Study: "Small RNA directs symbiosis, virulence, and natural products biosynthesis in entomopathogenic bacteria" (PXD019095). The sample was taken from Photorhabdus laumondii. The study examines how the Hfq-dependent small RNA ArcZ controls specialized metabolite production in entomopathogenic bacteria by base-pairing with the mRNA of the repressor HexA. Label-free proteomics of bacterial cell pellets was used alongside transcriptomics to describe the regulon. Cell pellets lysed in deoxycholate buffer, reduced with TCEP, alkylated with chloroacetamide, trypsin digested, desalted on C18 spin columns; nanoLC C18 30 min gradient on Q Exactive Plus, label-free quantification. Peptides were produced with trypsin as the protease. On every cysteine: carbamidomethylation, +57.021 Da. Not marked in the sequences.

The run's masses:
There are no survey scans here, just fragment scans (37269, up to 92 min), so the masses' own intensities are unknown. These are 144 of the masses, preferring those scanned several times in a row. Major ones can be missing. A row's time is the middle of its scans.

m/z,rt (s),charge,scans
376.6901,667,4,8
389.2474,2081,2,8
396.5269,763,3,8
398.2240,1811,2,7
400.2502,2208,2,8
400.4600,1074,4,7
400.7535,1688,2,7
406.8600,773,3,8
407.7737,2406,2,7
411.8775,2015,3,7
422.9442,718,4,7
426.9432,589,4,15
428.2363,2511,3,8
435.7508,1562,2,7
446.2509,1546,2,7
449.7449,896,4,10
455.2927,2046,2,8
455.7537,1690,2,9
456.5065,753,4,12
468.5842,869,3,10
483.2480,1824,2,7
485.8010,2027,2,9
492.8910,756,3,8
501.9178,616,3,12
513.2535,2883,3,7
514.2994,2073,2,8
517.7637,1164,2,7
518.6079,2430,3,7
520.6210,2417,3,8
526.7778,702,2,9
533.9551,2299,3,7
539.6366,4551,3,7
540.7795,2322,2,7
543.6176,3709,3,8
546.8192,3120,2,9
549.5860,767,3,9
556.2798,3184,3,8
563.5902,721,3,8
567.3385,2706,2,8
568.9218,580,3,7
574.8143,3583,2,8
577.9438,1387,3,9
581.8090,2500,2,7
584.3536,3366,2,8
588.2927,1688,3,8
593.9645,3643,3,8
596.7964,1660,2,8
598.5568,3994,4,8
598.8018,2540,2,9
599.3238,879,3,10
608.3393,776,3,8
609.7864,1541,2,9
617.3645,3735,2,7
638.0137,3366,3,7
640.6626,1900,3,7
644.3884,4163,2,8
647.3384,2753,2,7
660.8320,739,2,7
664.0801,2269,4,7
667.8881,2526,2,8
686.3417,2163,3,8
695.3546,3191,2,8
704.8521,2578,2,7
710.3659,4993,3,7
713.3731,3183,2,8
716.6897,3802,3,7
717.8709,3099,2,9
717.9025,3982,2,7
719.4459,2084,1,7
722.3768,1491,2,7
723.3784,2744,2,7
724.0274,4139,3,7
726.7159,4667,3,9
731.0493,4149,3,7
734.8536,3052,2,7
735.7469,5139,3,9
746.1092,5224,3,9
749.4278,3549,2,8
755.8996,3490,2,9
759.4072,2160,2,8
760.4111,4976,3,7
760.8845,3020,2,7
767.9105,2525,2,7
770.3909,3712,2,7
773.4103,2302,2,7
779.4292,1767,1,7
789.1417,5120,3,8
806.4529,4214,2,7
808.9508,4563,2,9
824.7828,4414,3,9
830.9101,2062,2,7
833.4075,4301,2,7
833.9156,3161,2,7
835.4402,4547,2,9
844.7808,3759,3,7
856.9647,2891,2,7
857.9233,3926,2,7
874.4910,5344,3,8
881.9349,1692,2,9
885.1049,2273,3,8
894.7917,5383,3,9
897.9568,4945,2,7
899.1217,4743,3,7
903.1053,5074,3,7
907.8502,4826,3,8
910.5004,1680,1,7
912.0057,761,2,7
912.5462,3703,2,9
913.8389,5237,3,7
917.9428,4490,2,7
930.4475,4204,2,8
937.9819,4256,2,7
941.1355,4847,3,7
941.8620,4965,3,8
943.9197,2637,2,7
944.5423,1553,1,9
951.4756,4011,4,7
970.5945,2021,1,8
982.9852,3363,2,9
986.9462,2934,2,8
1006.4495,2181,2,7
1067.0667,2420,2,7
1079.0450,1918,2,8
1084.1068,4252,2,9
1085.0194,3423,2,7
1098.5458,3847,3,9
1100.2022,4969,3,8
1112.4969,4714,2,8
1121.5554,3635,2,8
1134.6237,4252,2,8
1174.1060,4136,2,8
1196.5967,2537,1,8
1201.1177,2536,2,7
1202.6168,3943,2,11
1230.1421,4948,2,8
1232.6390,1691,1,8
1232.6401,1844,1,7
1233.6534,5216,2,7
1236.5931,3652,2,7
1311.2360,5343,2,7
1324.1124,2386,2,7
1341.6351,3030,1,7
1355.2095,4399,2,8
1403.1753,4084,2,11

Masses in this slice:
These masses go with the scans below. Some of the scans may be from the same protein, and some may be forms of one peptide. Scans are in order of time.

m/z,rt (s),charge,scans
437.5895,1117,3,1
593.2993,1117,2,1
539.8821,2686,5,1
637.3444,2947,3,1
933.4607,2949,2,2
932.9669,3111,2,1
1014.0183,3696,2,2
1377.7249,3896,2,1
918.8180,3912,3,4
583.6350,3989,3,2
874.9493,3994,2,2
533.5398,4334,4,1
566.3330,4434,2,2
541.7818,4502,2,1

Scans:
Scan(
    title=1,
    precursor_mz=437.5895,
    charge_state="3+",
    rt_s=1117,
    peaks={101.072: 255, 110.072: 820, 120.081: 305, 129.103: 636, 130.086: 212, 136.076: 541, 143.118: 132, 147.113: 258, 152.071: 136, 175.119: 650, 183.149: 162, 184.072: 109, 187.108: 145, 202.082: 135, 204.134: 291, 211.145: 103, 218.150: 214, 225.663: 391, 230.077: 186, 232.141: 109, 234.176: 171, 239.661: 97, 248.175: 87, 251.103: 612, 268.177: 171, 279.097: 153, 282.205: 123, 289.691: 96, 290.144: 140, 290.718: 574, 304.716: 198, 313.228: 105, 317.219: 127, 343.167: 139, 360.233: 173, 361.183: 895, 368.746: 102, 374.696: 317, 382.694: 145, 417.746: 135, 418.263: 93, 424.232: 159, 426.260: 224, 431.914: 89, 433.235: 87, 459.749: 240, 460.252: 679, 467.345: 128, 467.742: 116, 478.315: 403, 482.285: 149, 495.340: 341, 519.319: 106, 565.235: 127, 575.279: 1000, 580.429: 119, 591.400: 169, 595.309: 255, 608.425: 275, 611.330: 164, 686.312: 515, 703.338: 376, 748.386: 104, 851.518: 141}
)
Fragment annotation: 575.28 (y5), 361.18 (y3), 460.25 (y4), 175.12 (y1), 686.31 (y6-17), 478.32 (b4-17), 703.34 (y6), 495.34 (b4), 608.43 (b5), 101.07 (imm. Q), 426.26 (b7^2), 304.72 (b5^2), 360.23 (b6-17^2), 268.18 (b2-17), 591.40 (b5-17), 183.15 (int PI-28), 851.52 (b7), 290.14 (y2), 343.17 (y3-18), 417.75 (b7-17^2), 467.35 (a4), 580.43 (a5), 211.15 (int PI), 368.75 (b6^2), 239.66 (b4-17^2), 431.91 (parent-17^3), 248.18 (b4^2)
Putative peptide: KRPILQDVADR (99%)

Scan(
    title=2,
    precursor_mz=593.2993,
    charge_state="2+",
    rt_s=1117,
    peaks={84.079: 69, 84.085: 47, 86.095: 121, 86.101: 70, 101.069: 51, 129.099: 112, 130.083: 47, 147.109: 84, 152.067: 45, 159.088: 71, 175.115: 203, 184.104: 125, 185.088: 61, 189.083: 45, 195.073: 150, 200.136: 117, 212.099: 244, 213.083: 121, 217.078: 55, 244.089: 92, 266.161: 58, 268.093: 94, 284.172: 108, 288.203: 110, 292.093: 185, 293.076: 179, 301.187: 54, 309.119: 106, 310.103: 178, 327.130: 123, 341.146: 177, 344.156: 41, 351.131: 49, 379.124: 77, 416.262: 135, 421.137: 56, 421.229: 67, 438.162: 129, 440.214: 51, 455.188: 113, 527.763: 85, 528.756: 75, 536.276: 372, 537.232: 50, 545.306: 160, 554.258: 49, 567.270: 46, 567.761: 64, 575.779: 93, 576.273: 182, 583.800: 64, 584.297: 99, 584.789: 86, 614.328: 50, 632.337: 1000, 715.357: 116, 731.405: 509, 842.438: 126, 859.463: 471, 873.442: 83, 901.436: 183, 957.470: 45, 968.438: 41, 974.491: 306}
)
Fragment annotation: 632.34 (y5), 731.41 (y6), 859.46 (y7), 536.28 (y9^2), 974.49 (y8), 310.10 (b3-17), 341.15 (int PDQ), 545.31 (y4), 416.26 (y3), 438.16 (b4-17), 842.44 (y7-17), 327.13 (b3), 86.10 (imm. L/I), 213.08 (int PD), 455.19 (b4), 288.20 (y2), 309.12 (b3-18), 584.30 (parent-18^2), 244.09 (int DQ), 584.79 (parent-17^2), 527.76 (y9-17^2), 421.23 (y7-18^2), 185.09 (int PD-28), 217.08 (int SE), 440.21 (int PDQV), 101.07 (imm. Q), 614.33 (y5-18), 537.23 (b5-17), 554.26 (b5), 189.08 (int SE-28), 957.47 (y8-17)
Putative peptide: NPDQVSEQLR (99%)

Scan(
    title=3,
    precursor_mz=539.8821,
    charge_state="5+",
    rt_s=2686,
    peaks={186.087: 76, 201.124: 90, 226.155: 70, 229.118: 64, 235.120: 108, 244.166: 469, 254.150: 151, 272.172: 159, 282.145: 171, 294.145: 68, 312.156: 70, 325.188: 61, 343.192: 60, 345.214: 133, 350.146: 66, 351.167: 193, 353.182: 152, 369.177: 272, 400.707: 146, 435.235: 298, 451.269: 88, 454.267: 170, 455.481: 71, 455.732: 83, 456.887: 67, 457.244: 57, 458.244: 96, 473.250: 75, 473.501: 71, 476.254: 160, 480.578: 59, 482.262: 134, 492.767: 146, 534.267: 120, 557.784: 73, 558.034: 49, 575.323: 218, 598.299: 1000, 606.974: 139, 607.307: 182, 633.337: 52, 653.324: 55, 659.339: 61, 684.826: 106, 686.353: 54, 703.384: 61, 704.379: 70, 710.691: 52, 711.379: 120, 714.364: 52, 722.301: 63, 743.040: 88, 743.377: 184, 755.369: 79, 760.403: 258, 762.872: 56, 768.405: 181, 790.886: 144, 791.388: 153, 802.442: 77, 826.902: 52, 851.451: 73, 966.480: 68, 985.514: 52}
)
Fragment annotation: 244.17 (y2), 760.40 (y7), 575.32 (y5), 743.38 (y7-17), 282.15 (b3-17), 476.25 (y4), 791.39 (y15^2 iso1), 353.18 (b4-17), 400.71 (b8-18^2), 492.77 (b10-18^2), 790.89 (y15^2), 345.21 (y3), 534.27 (int PHDIA), 458.24 (y4-18), 743.04 (y21^3), 451.27 (b5-18), 755.37 (y14^2), 186.09 (b2), 226.16 (y2-18), 350.15 (int PHD), 703.38 (b7), 343.19 (b7-18^2), 457.24 (b9-18^2), 653.32 (y12^2), 985.51 (b10-17), 710.69 (y20^3)
Putative peptide: QGIAVPHDIAIAGFHGHDVGQVMTPK (90%)

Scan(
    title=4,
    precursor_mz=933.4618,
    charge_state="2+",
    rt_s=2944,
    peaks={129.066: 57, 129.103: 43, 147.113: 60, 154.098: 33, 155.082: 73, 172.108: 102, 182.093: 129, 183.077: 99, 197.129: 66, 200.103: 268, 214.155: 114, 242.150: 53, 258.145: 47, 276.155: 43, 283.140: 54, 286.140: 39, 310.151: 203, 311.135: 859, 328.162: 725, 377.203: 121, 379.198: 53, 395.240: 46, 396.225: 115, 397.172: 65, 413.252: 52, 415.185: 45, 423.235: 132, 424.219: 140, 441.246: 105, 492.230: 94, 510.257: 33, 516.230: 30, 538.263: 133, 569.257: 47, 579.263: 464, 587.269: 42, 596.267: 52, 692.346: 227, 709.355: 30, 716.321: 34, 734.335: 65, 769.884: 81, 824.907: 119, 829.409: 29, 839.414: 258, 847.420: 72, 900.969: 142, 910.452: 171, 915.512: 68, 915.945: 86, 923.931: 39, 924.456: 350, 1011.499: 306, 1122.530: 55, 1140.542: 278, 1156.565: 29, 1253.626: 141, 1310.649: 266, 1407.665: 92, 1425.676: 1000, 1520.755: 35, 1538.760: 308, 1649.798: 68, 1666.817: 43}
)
Fragment annotation: 1425.68 (y13), 311.14 (b3-17), 328.16 (b3), 579.26 (y5), 924.46 (parent-18^2), 1538.76 (y14), 1011.50 (y9), 1140.54 (y10), 200.10 (b2), 1310.65 (y12), 839.41 (y7), 692.35 (y6), 310.15 (b3-18), 910.45 (y8), 1253.63 (y11), 424.22 (b4-17), 538.26 (b5-18), 423.24 (b4-18), 182.09 (b2-18), 377.20 (y3), 824.91 (y15-18^2), 214.16 (int QI-28), 441.25 (b4), 172.11 (a2), 183.08 (b2-17), 492.23 (y4), 1407.67 (y13-18), 769.88 (y14^2), 1649.80 (y15-17), 147.11 (y1), 1122.53 (y10-18), 242.15 (int QI), 413.25 (a4), 596.27 (b6-17), 258.15 (y2-18), 415.19 (int N(+0.98)GLE), 1666.82 (y15), 129.10 (y1-18), 276.16 (y2), 286.14 (int IN(+0.98)G), 1520.76 (y14-18), 709.36 (b7-17), 1156.57 (b11-18)
Putative peptide: QAQIN(+0.98)GLETAFISDTEK (99%)

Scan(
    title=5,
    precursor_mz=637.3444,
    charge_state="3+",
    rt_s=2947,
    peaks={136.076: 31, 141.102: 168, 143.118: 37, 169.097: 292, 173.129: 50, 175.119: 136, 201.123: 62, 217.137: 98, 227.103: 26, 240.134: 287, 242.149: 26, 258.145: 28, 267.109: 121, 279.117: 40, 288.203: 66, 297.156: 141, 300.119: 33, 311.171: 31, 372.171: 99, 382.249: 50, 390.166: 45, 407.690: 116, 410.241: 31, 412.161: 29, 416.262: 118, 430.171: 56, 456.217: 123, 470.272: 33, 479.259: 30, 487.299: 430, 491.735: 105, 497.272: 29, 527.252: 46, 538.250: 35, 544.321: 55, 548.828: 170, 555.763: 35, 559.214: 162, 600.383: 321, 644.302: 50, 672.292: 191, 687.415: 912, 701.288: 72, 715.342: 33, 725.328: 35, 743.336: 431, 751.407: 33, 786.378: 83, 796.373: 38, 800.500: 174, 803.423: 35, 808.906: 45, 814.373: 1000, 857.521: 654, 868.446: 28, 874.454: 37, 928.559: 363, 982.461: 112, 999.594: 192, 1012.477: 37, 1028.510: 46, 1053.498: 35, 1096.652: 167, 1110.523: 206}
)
Fragment annotation: 814.37 (b7), 687.42 (y6), 857.52 (y8), 743.34 (b6), 487.30 (y4), 928.56 (y9), 600.38 (y5), 169.10 (int AP), 240.13 (int AAP), 1110.52 (b11), 999.59 (y10), 672.29 (b5), 800.50 (y7), 548.83 (y11^2), 141.10 (int AP-28), 1096.65 (y11), 559.21 (b4), 297.16 (int PAAG), 175.12 (y1), 456.22 (b8^2), 267.11 (b2), 416.26 (y3), 407.69 (b7^2), 982.46 (b9), 491.74 (b9^2), 372.17 (b6^2), 786.38 (a7), 288.20 (y2), 201.12 (int LS), 430.17 (b3), 644.30 (a5), 173.13 (int LS-28), 527.25 (b10^2), 1053.50 (b10), 555.76 (b11^2), 725.33 (b6-18), 715.34 (a6), 470.27 (y4-17), 136.08 (imm. Y), 311.17 (int AAPA), 410.24 (int PAAGL), 412.16 (b3-18), 497.27 (int PAAGLS), 258.15 (int GLS), 242.15 (int QI)
Putative peptide: HEYEIAAPAAGLSIAQIR (99%)

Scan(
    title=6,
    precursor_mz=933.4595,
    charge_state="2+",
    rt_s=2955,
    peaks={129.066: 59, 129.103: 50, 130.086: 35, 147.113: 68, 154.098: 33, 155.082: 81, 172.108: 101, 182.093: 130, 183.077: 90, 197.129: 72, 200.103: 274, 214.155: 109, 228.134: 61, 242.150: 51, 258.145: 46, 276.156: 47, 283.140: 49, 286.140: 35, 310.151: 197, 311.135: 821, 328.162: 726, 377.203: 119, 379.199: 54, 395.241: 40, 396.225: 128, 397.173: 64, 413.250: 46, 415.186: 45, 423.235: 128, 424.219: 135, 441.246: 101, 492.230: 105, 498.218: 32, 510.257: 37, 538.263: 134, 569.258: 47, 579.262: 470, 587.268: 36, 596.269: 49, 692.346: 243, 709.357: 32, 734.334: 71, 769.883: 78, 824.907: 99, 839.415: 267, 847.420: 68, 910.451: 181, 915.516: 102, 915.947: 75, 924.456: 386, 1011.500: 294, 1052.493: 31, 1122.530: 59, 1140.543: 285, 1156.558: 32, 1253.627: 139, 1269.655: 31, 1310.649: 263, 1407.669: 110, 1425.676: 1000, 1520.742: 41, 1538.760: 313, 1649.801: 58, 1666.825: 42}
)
Same precursor as scan 4 and at about the same time. The peaks in common include scan 4's y9, y10, y11, y12, y13, y14, y14^2 and y15.
Fragment annotation: 1425.68 (y13), 311.14 (b3-17), 328.16 (b3), 579.26 (y5), 924.46 (parent-18^2), 1538.76 (y14), 1011.50 (y9), 1140.54 (y10), 200.10 (b2), 839.42 (y7), 1310.65 (y12), 692.35 (y6), 310.15 (b3-18), 910.45 (y8), 1253.63 (y11), 424.22 (b4-17), 538.26 (b5-18), 182.09 (b2-18), 423.24 (b4-18), 377.20 (y3), 1407.67 (y13-18), 214.16 (int QI-28), 492.23 (y4), 441.25 (b4), 172.11 (a2), 824.91 (y15-18^2), 183.08 (b2-17), 769.88 (y14^2), 147.11 (y1), 1122.53 (y10-18), 1649.80 (y15-17), 242.15 (int QI), 129.10 (y1-18), 596.27 (b6-17), 276.16 (y2), 413.25 (a4), 258.15 (y2-18), 415.19 (int N(+0.98)GLE), 1666.83 (y15), 1520.74 (y14-18), 130.09 (y1-17), 286.14 (int IN(+0.98)G), 709.36 (b7-17), 1156.56 (b11-18), 1269.66 (b12-18)
Putative peptide: QAQIN(+0.98)GLETAFISDTEK (99%)

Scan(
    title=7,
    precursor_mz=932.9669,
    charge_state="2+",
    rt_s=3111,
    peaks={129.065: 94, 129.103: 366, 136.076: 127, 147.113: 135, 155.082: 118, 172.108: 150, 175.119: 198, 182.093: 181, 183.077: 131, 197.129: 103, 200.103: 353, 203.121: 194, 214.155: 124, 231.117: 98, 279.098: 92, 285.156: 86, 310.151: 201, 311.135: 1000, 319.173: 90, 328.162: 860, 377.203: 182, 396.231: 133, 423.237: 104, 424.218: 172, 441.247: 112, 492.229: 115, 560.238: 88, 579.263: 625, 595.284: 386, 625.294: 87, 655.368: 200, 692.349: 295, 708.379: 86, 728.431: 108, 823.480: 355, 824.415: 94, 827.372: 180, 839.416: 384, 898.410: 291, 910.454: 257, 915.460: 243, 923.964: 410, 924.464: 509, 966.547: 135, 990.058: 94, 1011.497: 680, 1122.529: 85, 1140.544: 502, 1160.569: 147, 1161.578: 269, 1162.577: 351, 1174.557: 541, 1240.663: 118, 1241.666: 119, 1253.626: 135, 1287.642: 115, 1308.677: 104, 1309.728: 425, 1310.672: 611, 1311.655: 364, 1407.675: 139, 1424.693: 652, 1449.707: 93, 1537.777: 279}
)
Relative to scan 6, this peptide measures about 0.99 Da lighter. Shared peaks include that scan's y4, y5, y6, y7, y8, y9, y10 and y11. Moved by the same mass: that scan's y13 to 1424.69, y14 to 1537.78.
Fragment annotation: 311.14 (b3-17), 328.16 (b3), 1011.50 (y9), 1424.69 (y13), 579.26 (y5), 924.46 (parent-17^2), 1140.54 (y10), 923.96 (parent-18^2), 595.28 (b6-17), 839.42 (y7), 129.10 (y1-18), 200.10 (b2), 692.35 (y6), 1537.78 (y14), 910.45 (y8), 310.15 (b3-18), 377.20 (y3), 182.09 (b2-18), 424.22 (b4-17), 172.11 (a2), 1407.68 (y13-17), 147.11 (y1), 1253.63 (y11), 183.08 (b2-17), 492.23 (y4), 441.25 (b4), 423.24 (b4-18), 824.42 (y15-18^2), 285.16 (int ING), 1122.53 (y10-18)
Putative peptide: QAQINGLETAFISDTEK (99%)

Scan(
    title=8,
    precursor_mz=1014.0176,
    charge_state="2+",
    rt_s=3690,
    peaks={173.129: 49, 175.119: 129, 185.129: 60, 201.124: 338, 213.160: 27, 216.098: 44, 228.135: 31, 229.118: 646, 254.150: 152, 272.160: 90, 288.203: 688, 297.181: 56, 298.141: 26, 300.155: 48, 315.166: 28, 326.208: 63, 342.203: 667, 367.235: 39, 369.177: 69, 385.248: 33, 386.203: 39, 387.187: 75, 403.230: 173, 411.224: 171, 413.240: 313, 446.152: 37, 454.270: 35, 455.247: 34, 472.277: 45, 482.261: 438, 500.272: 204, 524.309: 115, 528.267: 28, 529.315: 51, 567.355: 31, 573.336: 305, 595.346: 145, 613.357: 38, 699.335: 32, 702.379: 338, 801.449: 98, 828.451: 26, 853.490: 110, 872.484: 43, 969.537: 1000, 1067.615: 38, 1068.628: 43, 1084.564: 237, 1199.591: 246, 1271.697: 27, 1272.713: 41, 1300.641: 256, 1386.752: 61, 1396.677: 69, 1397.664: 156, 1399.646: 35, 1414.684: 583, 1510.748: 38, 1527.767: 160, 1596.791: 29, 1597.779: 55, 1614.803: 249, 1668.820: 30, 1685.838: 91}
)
Fragment annotation: 969.54 (y9), 288.20 (y2), 342.20 (b3), 229.12 (b2), 1414.68 (y13), 482.26 (b5-18), 201.12 (a2), 702.38 (y6), 413.24 (b4), 573.34 (y5), 1300.64 (y12), 1614.80 (y15), 1199.59 (y11), 1084.56 (y10), 500.27 (b5), 403.23 (y3), 1527.77 (y14), 1397.66 (y13-17), 254.15 (int LAS-18), 595.35 (b6-18), 175.12 (y1), 801.45 (y7), 1685.84 (y16), 272.16 (int LAS), 1396.68 (y13-18), 185.13 (int LA), 1597.78 (y15-17), 300.16 (int AVE), 472.28 (a5), 216.10 (int NT), 872.48 (y8), 386.20 (y3-17), 1510.75 (y14-17), 613.36 (b6), 446.15 (int NTDD), 385.25 (a4), 699.34 (y13-17^2), 228.14 (int IN), 1668.82 (y16-17), 1596.79 (y15-18), 315.17 (int SIN), 828.45 (b8)
Putative peptide: DILASINTDDPAVEGIDIR (99%)

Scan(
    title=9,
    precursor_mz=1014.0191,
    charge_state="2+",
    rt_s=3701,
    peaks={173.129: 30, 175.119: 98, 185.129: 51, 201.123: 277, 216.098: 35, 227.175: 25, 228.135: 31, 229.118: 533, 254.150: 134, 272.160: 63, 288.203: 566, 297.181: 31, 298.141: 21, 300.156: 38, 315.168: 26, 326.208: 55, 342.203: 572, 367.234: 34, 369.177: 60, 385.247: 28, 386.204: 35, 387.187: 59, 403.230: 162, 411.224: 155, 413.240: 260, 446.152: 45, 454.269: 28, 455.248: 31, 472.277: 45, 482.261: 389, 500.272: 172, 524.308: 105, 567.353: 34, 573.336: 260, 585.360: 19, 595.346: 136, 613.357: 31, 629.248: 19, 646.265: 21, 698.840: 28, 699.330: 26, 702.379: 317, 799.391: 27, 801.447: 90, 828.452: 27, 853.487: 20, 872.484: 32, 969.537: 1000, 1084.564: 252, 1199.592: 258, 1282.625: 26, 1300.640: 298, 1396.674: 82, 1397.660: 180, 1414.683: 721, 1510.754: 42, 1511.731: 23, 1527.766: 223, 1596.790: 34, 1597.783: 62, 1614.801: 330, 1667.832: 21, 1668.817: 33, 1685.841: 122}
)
Same precursor as scan 8 and at about the same time. Shared peaks include that scan's y9, y10, y11, y12, y13, y14, y15 and y16.
Fragment annotation: 969.54 (y9), 1414.68 (y13), 342.20 (b3), 288.20 (y2), 229.12 (b2), 482.26 (b5-18), 1614.80 (y15), 702.38 (y6), 1300.64 (y12), 201.12 (a2), 573.34 (y5), 413.24 (b4), 1199.59 (y11), 1084.56 (y10), 1527.77 (y14), 1397.66 (y13-17), 500.27 (b5), 403.23 (y3), 595.35 (b6-18), 254.15 (int LAS-18), 1685.84 (y16), 175.12 (y1), 801.45 (y7), 1396.67 (y13-18), 272.16 (int LAS), 1597.78 (y15-17), 185.13 (int LA), 472.28 (a5), 446.15 (int NTDD), 300.16 (int AVE), 216.10 (int NT), 386.20 (y3-17), 1596.79 (y15-18), 1668.82 (y16-17), 872.48 (y8), 228.14 (int IN), 613.36 (b6), 385.25 (a4), 698.84 (y13-18^2), 799.39 (y15-17^2), 828.45 (b8), 315.17 (int SIN), 1282.63 (y12-18), 699.33 (y13-17^2), 227.18 (int IL), 1511.73 (b15), 1667.83 (y16-18), 585.36 (a6)
Putative peptide: DILASINTDDPAVEGIDIR (99%)

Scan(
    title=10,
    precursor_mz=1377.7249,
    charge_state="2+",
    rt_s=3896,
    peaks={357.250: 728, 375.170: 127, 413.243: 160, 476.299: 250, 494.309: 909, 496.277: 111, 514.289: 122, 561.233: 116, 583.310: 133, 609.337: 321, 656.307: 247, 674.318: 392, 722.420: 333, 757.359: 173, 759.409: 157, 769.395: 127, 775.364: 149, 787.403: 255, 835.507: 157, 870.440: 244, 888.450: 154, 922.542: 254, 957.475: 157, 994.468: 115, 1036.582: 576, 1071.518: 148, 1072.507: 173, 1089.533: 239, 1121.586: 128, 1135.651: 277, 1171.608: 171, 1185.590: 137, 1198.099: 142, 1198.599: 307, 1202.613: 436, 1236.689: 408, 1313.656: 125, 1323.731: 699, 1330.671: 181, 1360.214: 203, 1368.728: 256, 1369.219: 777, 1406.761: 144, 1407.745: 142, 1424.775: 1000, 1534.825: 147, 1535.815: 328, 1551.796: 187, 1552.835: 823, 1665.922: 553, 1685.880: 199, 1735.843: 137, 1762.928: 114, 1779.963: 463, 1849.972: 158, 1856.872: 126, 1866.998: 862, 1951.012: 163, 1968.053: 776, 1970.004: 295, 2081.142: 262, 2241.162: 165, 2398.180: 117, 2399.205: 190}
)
Fragment annotation: 1424.78 (y13), 494.31 (y4), 1867.00 (y17), 1552.84 (y14), 1369.22 (parent-17^2), 1968.05 (y18), 357.25 (y3), 1323.73 (y12), 1036.58 (y9), 1665.92 (y15), 1779.96 (y16), 1202.61 (b11), 1236.69 (y11), 674.32 (b6), 722.42 (y6), 1535.82 (y14-17), 609.34 (y5), 1135.65 (y10), 2081.14 (y19), 1368.73 (parent-18^2), 787.40 (b7), 922.54 (y8), 476.30 (y4-18), 656.31 (b6-18), 870.44 (b8-18), 1089.53 (b10), 2399.21 (b22 iso1), 1330.67 (b12), 1072.51 (b10-17), 1171.61 (y21^2), 2241.16 (y20), 1951.01 (y18-17), 413.24 (b4), 1849.97 (y17-17), 835.51 (y7), 957.48 (b9-18), 759.41 (a7), 888.45 (b8), 1071.52 (b10-18), 1534.83 (y14-18), 1406.76 (y13-18), 1407.75 (y13-17), 1185.59 (b11-17), 375.17 (int TCL), 769.40 (b7-18), 1313.66 (b12-17), 514.29 (b5), 2398.18 (b22), 1762.93 (y16-17), 496.28 (b5-18)
Putative peptide: IGIETCLTSNLQTSTVNSLLDHPLK (99%)

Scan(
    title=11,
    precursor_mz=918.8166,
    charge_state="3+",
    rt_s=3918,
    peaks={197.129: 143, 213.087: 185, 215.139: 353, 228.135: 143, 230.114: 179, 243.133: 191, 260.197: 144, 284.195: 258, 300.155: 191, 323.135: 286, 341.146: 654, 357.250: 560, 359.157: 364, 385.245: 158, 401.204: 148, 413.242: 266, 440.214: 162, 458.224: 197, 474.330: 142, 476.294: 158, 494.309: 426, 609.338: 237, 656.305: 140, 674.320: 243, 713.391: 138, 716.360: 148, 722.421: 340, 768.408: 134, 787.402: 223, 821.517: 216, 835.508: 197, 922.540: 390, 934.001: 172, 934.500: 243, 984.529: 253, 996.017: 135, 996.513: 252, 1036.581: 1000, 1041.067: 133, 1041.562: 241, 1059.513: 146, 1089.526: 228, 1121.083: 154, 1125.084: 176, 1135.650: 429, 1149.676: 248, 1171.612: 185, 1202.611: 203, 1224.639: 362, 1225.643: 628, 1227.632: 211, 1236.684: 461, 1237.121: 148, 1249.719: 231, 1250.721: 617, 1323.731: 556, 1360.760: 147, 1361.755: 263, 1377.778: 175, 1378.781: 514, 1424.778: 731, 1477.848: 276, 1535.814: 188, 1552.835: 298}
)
The same neutral mass as scan 10, in a different charge state and at about the same time. Shared peaks include that scan's y7, y8, y9, y10, y12, y13, y14 and y21^2.
Fragment annotation: 1036.58 (y9), 1424.78 (y13), 357.25 (y3), 1323.73 (y12), 1135.65 (y10), 494.31 (y4), 922.54 (y8), 215.14 (int LT), 722.42 (y6), 1552.84 (y14), 413.24 (b4), 284.20 (b3), 984.53 (y18^2), 934.50 (y17^2 iso1), 674.32 (b6), 1041.56 (y19^2 iso1), 609.34 (y5), 1089.53 (b10), 787.40 (b7), 1202.61 (b11), 835.51 (y7), 300.16 (int GIE), 243.13 (int IE), 1535.81 (y14-17), 1171.61 (y21^2), 230.11 (int QT), 934.00 (y17^2), 385.25 (a4), 476.29 (y4-18), 1121.08 (y20^2), 401.20 (int GIET), 260.20 (y2), 197.13 (int LT-18), 228.14 (int NL), 656.31 (b6-18), 768.41 (y14-17^2), 1041.07 (y19^2)
Putative peptide: IGIETCLTSNLQTSTVNSLLDHPLK (99%)

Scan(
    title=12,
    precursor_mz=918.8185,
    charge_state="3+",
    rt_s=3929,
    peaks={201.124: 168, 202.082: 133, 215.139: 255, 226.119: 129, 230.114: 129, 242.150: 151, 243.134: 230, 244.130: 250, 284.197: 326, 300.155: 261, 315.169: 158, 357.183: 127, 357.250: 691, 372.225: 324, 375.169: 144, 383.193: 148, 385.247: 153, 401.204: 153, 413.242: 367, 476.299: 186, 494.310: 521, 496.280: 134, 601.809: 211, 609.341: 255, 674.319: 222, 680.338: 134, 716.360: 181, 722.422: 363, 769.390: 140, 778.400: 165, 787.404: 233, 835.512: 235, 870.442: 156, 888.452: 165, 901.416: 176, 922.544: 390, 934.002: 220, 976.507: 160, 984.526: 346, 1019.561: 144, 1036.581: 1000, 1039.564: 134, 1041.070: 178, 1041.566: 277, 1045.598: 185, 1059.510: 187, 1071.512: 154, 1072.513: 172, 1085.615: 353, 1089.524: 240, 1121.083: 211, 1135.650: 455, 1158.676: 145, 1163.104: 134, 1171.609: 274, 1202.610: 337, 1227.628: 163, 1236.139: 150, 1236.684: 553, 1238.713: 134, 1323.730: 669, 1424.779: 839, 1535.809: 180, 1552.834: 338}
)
The same neutral mass as scan 10, at another charge. The peaks in common include that scan's y7, y8, y9, y10, y12, y13, y14 and y21^2.
Fragment annotation: 1036.58 (y9), 1424.78 (y13), 357.25 (y3), 1323.73 (y12), 494.31 (y4), 1135.65 (y10), 922.54 (y8), 413.24 (b4), 722.42 (y6), 984.53 (y18^2), 1552.83 (y14), 1202.61 (b11), 284.20 (b3), 1041.57 (y19^2 iso1), 1171.61 (y21^2), 300.16 (int GIE), 215.14 (int LT), 609.34 (y5), 1089.52 (b10), 835.51 (y7), 787.40 (b7), 243.13 (int IE), 674.32 (b6), 934.00 (y17^2), 1121.08 (y20^2), 476.30 (y4-18), 1535.81 (y14-17), 1041.07 (y19^2), 1072.51 (b10-18 iso1), 201.12 (int TV), 888.45 (b8), 315.17 (int SNL), 870.44 (b8-18), 1071.51 (b10-18), 385.25 (a4), 401.20 (int GIET), 242.15 (int LQ), 1236.14 (y22^2), 1019.56 (y9-17), 375.17 (int TCL), 769.39 (b7-18), 1163.10 (y21-17^2), 496.28 (b5-18), 202.08 (int SN), 230.11 (int QT)
Putative peptide: IGIETCLTSNLQTSTVNSLLDHPLK (99%)

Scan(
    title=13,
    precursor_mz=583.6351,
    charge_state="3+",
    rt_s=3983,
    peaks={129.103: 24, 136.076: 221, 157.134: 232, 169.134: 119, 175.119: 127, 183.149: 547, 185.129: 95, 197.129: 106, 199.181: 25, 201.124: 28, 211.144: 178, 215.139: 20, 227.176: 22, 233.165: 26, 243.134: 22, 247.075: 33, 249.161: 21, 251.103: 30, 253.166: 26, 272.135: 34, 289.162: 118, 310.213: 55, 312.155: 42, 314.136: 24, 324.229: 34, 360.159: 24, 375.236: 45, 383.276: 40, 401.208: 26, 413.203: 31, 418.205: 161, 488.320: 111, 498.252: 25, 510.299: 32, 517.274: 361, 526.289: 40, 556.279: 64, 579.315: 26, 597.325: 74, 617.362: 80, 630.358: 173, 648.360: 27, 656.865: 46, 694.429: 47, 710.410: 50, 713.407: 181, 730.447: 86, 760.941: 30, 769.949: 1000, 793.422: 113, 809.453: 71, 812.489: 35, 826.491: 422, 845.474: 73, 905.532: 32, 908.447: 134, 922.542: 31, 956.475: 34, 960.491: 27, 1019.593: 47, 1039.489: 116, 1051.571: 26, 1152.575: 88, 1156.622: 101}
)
Fragment annotation: 517.27 (y4), 157.13 (a2), 136.08 (imm. Y), 630.36 (y5), 418.21 (y3), 908.45 (y7), 175.12 (y1), 289.16 (y2), 1039.49 (y8), 793.42 (y6), 185.13 (b2), 1152.58 (y9), 597.33 (b6), 556.28 (int PVLMD), 310.21 (int PVL), 710.41 (b7), 312.16 (int DPV), 272.14 (y2-17), 956.48 (b9), 413.20 (int TDPV), 579.32 (b6-18), 401.21 (b4), 498.25 (b5), 314.14 (int TDP), 360.16 (int LMD)
Putative peptide: AITDPVLMDYLVENR (99%)

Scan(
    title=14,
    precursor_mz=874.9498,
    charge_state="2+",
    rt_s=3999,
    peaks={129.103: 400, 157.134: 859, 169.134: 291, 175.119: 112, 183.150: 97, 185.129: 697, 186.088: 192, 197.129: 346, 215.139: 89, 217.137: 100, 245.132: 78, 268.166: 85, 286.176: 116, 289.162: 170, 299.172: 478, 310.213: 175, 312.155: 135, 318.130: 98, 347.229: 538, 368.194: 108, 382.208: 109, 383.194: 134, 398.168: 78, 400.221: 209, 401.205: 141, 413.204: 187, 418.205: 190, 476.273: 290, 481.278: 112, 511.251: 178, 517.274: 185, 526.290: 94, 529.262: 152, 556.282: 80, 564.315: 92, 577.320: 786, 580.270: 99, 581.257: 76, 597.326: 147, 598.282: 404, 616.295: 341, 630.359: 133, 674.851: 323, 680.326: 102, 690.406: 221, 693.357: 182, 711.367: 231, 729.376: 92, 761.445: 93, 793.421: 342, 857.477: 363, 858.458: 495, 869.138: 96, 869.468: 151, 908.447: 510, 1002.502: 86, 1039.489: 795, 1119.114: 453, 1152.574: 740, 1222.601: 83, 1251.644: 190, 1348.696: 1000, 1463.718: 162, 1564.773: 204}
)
Same neutral mass as scan 13, at another charge and at about the same time. The peaks in common include that scan's y2, y3, y4, y5, y6, y7, y8 and y9.
Fragment annotation: 1348.70 (y11), 157.13 (a2), 1039.49 (y8), 1152.57 (y9), 185.13 (b2), 908.45 (y7), 197.13 (int PV), 793.42 (y6), 674.85 (y11^2), 169.13 (int PV-28), 1564.77 (y13), 418.21 (y3), 1251.64 (y10), 413.20 (int TDPV), 517.27 (y4), 310.21 (int PVL), 289.16 (y2), 1463.72 (y12), 597.33 (b6), 401.21 (b4), 312.16 (int DPV), 383.19 (b4-18), 630.36 (y5), 286.18 (b3), 175.12 (y1), 217.14 (int LM-28), 215.14 (int IT), 268.17 (b3-18), 556.28 (int PVLMD), 245.13 (int LM)
Putative peptide: AITDPVLMDYLVENR (99%)

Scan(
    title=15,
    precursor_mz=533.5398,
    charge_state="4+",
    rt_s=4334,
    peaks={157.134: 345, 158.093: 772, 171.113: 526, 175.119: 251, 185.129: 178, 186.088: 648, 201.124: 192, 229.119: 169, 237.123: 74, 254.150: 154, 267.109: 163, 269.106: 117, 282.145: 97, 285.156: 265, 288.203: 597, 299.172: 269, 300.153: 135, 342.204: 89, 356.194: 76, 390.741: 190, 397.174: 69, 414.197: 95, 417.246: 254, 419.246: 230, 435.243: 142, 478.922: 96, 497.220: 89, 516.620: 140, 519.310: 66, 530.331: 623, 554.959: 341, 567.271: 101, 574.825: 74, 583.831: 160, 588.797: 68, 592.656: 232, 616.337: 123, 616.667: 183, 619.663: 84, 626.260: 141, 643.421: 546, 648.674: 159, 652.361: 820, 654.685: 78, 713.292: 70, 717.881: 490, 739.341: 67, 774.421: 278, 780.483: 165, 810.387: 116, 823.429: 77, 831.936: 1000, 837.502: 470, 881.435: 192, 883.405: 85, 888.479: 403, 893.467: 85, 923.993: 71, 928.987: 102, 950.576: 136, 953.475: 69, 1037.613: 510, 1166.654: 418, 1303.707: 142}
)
Fragment annotation: 831.94 (y14^2), 652.36 (y11^2), 158.09 (y1-17), 186.09 (int NA), 530.33 (y4), 288.20 (y2), 643.42 (y5), 171.11 (b2), 1037.61 (y9), 717.88 (y12^2), 837.50 (y7), 1166.65 (y10), 888.48 (y15^2), 157.13 (int AI-28), 554.96 (y14^3), 774.42 (y13^2), 299.17 (int INA), 285.16 (b3), 417.25 (y3), 175.12 (y1), 592.66 (y15^3), 201.12 (int SI), 390.74 (y6^2), 616.67 (y16^3 iso1), 185.13 (int AI), 229.12 (int ID), 267.11 (int HE), 583.83 (y10^2), 1303.71 (y11), 435.24 (y11^3), 516.62 (y13^3), 950.58 (y8), 300.15 (int AID), 616.34 (y16^3), 269.11 (int MH), 478.92 (y12^3), 414.20 (int NAID), 342.20 (int IDL), 497.22 (int DLMH), 823.43 (y14-17^2), 356.19 (b4), 574.83 (y10-18^2), 923.99 (y16^2), 519.31 (y9^2)
Putative peptide: GINAIDLMHESIGHLIELR (99%)

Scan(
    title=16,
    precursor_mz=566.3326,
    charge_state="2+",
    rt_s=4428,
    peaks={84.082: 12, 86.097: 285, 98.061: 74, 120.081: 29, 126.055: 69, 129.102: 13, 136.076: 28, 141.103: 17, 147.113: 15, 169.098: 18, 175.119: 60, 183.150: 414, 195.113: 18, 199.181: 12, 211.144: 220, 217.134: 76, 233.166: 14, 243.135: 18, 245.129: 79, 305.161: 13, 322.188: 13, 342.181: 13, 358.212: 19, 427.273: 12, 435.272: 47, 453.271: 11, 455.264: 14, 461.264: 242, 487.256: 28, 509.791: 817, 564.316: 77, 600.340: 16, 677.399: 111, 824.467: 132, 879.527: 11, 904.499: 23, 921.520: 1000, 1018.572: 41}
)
Fragment annotation: 921.52 (y7), 509.79 (y8^2), 183.15 (a2), 86.10 (imm. L/I), 461.26 (y7^2), 211.14 (b2), 824.47 (y6), 677.40 (y5), 245.13 (int PF), 564.32 (y4), 217.13 (int PF-28), 175.12 (y1), 435.27 (y3), 1018.57 (y8), 120.08 (imm. F), 487.26 (int PFIE), 904.50 (y7-17), 358.21 (int PFI), 195.11 (int PP), 243.14 (int IE), 600.34 (int PFIEL), 455.26 (b4), 305.16 (y2-17), 322.19 (y2), 342.18 (int PPF), 427.27 (a4)
Putative peptide: LPPFIELFR (99%)

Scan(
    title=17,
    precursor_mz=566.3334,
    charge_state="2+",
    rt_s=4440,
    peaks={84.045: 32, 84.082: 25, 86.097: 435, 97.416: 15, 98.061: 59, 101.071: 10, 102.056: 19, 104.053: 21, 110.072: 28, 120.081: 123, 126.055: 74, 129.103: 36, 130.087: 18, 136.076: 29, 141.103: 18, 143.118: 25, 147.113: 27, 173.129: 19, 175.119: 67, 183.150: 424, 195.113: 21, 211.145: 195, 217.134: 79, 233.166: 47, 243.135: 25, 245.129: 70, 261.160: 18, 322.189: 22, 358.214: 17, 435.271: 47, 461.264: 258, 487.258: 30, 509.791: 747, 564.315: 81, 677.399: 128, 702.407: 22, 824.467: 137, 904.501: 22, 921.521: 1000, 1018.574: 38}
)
The same precursor as scan 16 and at about the same time. Shared peaks include scan 16's y3, y4, y5, y6, y7, y7^2, y8 and y8^2.
Fragment annotation: 921.52 (y7), 509.79 (y8^2), 86.10 (imm. L/I), 183.15 (a2), 461.26 (y7^2), 211.15 (b2), 824.47 (y6), 677.40 (y5), 120.08 (imm. F), 564.32 (y4), 217.13 (int PF-28), 245.13 (int PF), 175.12 (y1), 233.17 (int FI-28), 435.27 (y3), 1018.57 (y8), 84.05 (imm. E-18), 487.26 (int PFIE), 243.14 (int IE), 322.19 (y2), 904.50 (y7-17), 195.11 (int PP), 102.06 (imm. E), 261.16 (int FI), 358.21 (int PFI)
Putative peptide: LPPFIELFR (99%)

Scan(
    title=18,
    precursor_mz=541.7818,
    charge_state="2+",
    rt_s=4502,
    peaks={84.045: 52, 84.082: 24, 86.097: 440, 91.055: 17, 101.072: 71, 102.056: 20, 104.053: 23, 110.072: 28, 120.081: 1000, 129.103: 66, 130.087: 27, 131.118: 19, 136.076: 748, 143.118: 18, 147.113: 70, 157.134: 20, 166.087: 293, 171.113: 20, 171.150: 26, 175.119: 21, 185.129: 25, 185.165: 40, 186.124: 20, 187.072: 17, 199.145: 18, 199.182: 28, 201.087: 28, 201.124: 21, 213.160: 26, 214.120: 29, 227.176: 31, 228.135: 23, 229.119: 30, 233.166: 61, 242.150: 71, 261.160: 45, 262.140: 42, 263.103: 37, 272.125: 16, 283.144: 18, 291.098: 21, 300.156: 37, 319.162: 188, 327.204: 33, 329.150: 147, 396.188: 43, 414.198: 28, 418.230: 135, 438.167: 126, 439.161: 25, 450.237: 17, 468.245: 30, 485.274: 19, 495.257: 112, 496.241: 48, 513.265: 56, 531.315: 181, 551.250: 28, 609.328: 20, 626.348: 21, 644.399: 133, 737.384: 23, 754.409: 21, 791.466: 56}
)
Fragment annotation: no ion series assigned
Putative peptide: unidentified

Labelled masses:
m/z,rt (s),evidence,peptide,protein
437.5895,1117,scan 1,KRPILQDVADR,gntR
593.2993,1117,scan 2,NPDQVSEQLR,gntR
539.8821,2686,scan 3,QGIAVPHDIAIAGFHGHDVGQVMTPK,gntR
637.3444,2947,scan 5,HEYEIAAPAAGLSIAQIR,add
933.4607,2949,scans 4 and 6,QAQIN(+0.98)GLETAFISDTEK,add
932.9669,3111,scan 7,QAQINGLETAFISDTEK,add
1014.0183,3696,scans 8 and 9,DILASINTDDPAVEGIDIR,add
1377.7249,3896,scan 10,IGIETCLTSNLQTSTVNSLLDHPLK,add
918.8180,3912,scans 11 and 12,IGIETCLTSNLQTSTVNSLLDHPLK,add
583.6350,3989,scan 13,AITDPVLMDYLVENR,add
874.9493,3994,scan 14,AITDPVLMDYLVENR,add
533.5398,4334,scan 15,GINAIDLMHESIGHLIELR,argE
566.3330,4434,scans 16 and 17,LPPFIELFR,argE
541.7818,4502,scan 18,unlabelled,-

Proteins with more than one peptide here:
- Scans 1, 2 and 3: 3 peptides of Gluconate operon transcriptional repressor GntR (gntR, A0A6L9JWB8). These scans cover residues 4-14, 28-37 and 261-286 of its 331 residues.
- Scans 4, 5, 6, 7, 8, 9, 10, 11, 12, 13 and 14: 5 peptides of Adenosine deaminase (add, Q7N4H5). These scans cover residues 225-264 and 270-323 of its 333 residues.
- Scans 15, 16 and 17: 2 peptides of Acetylornithine deacetylase (argE, Q7MYD5). These scans cover residues 5-13 and 202-220 of its 385 residues.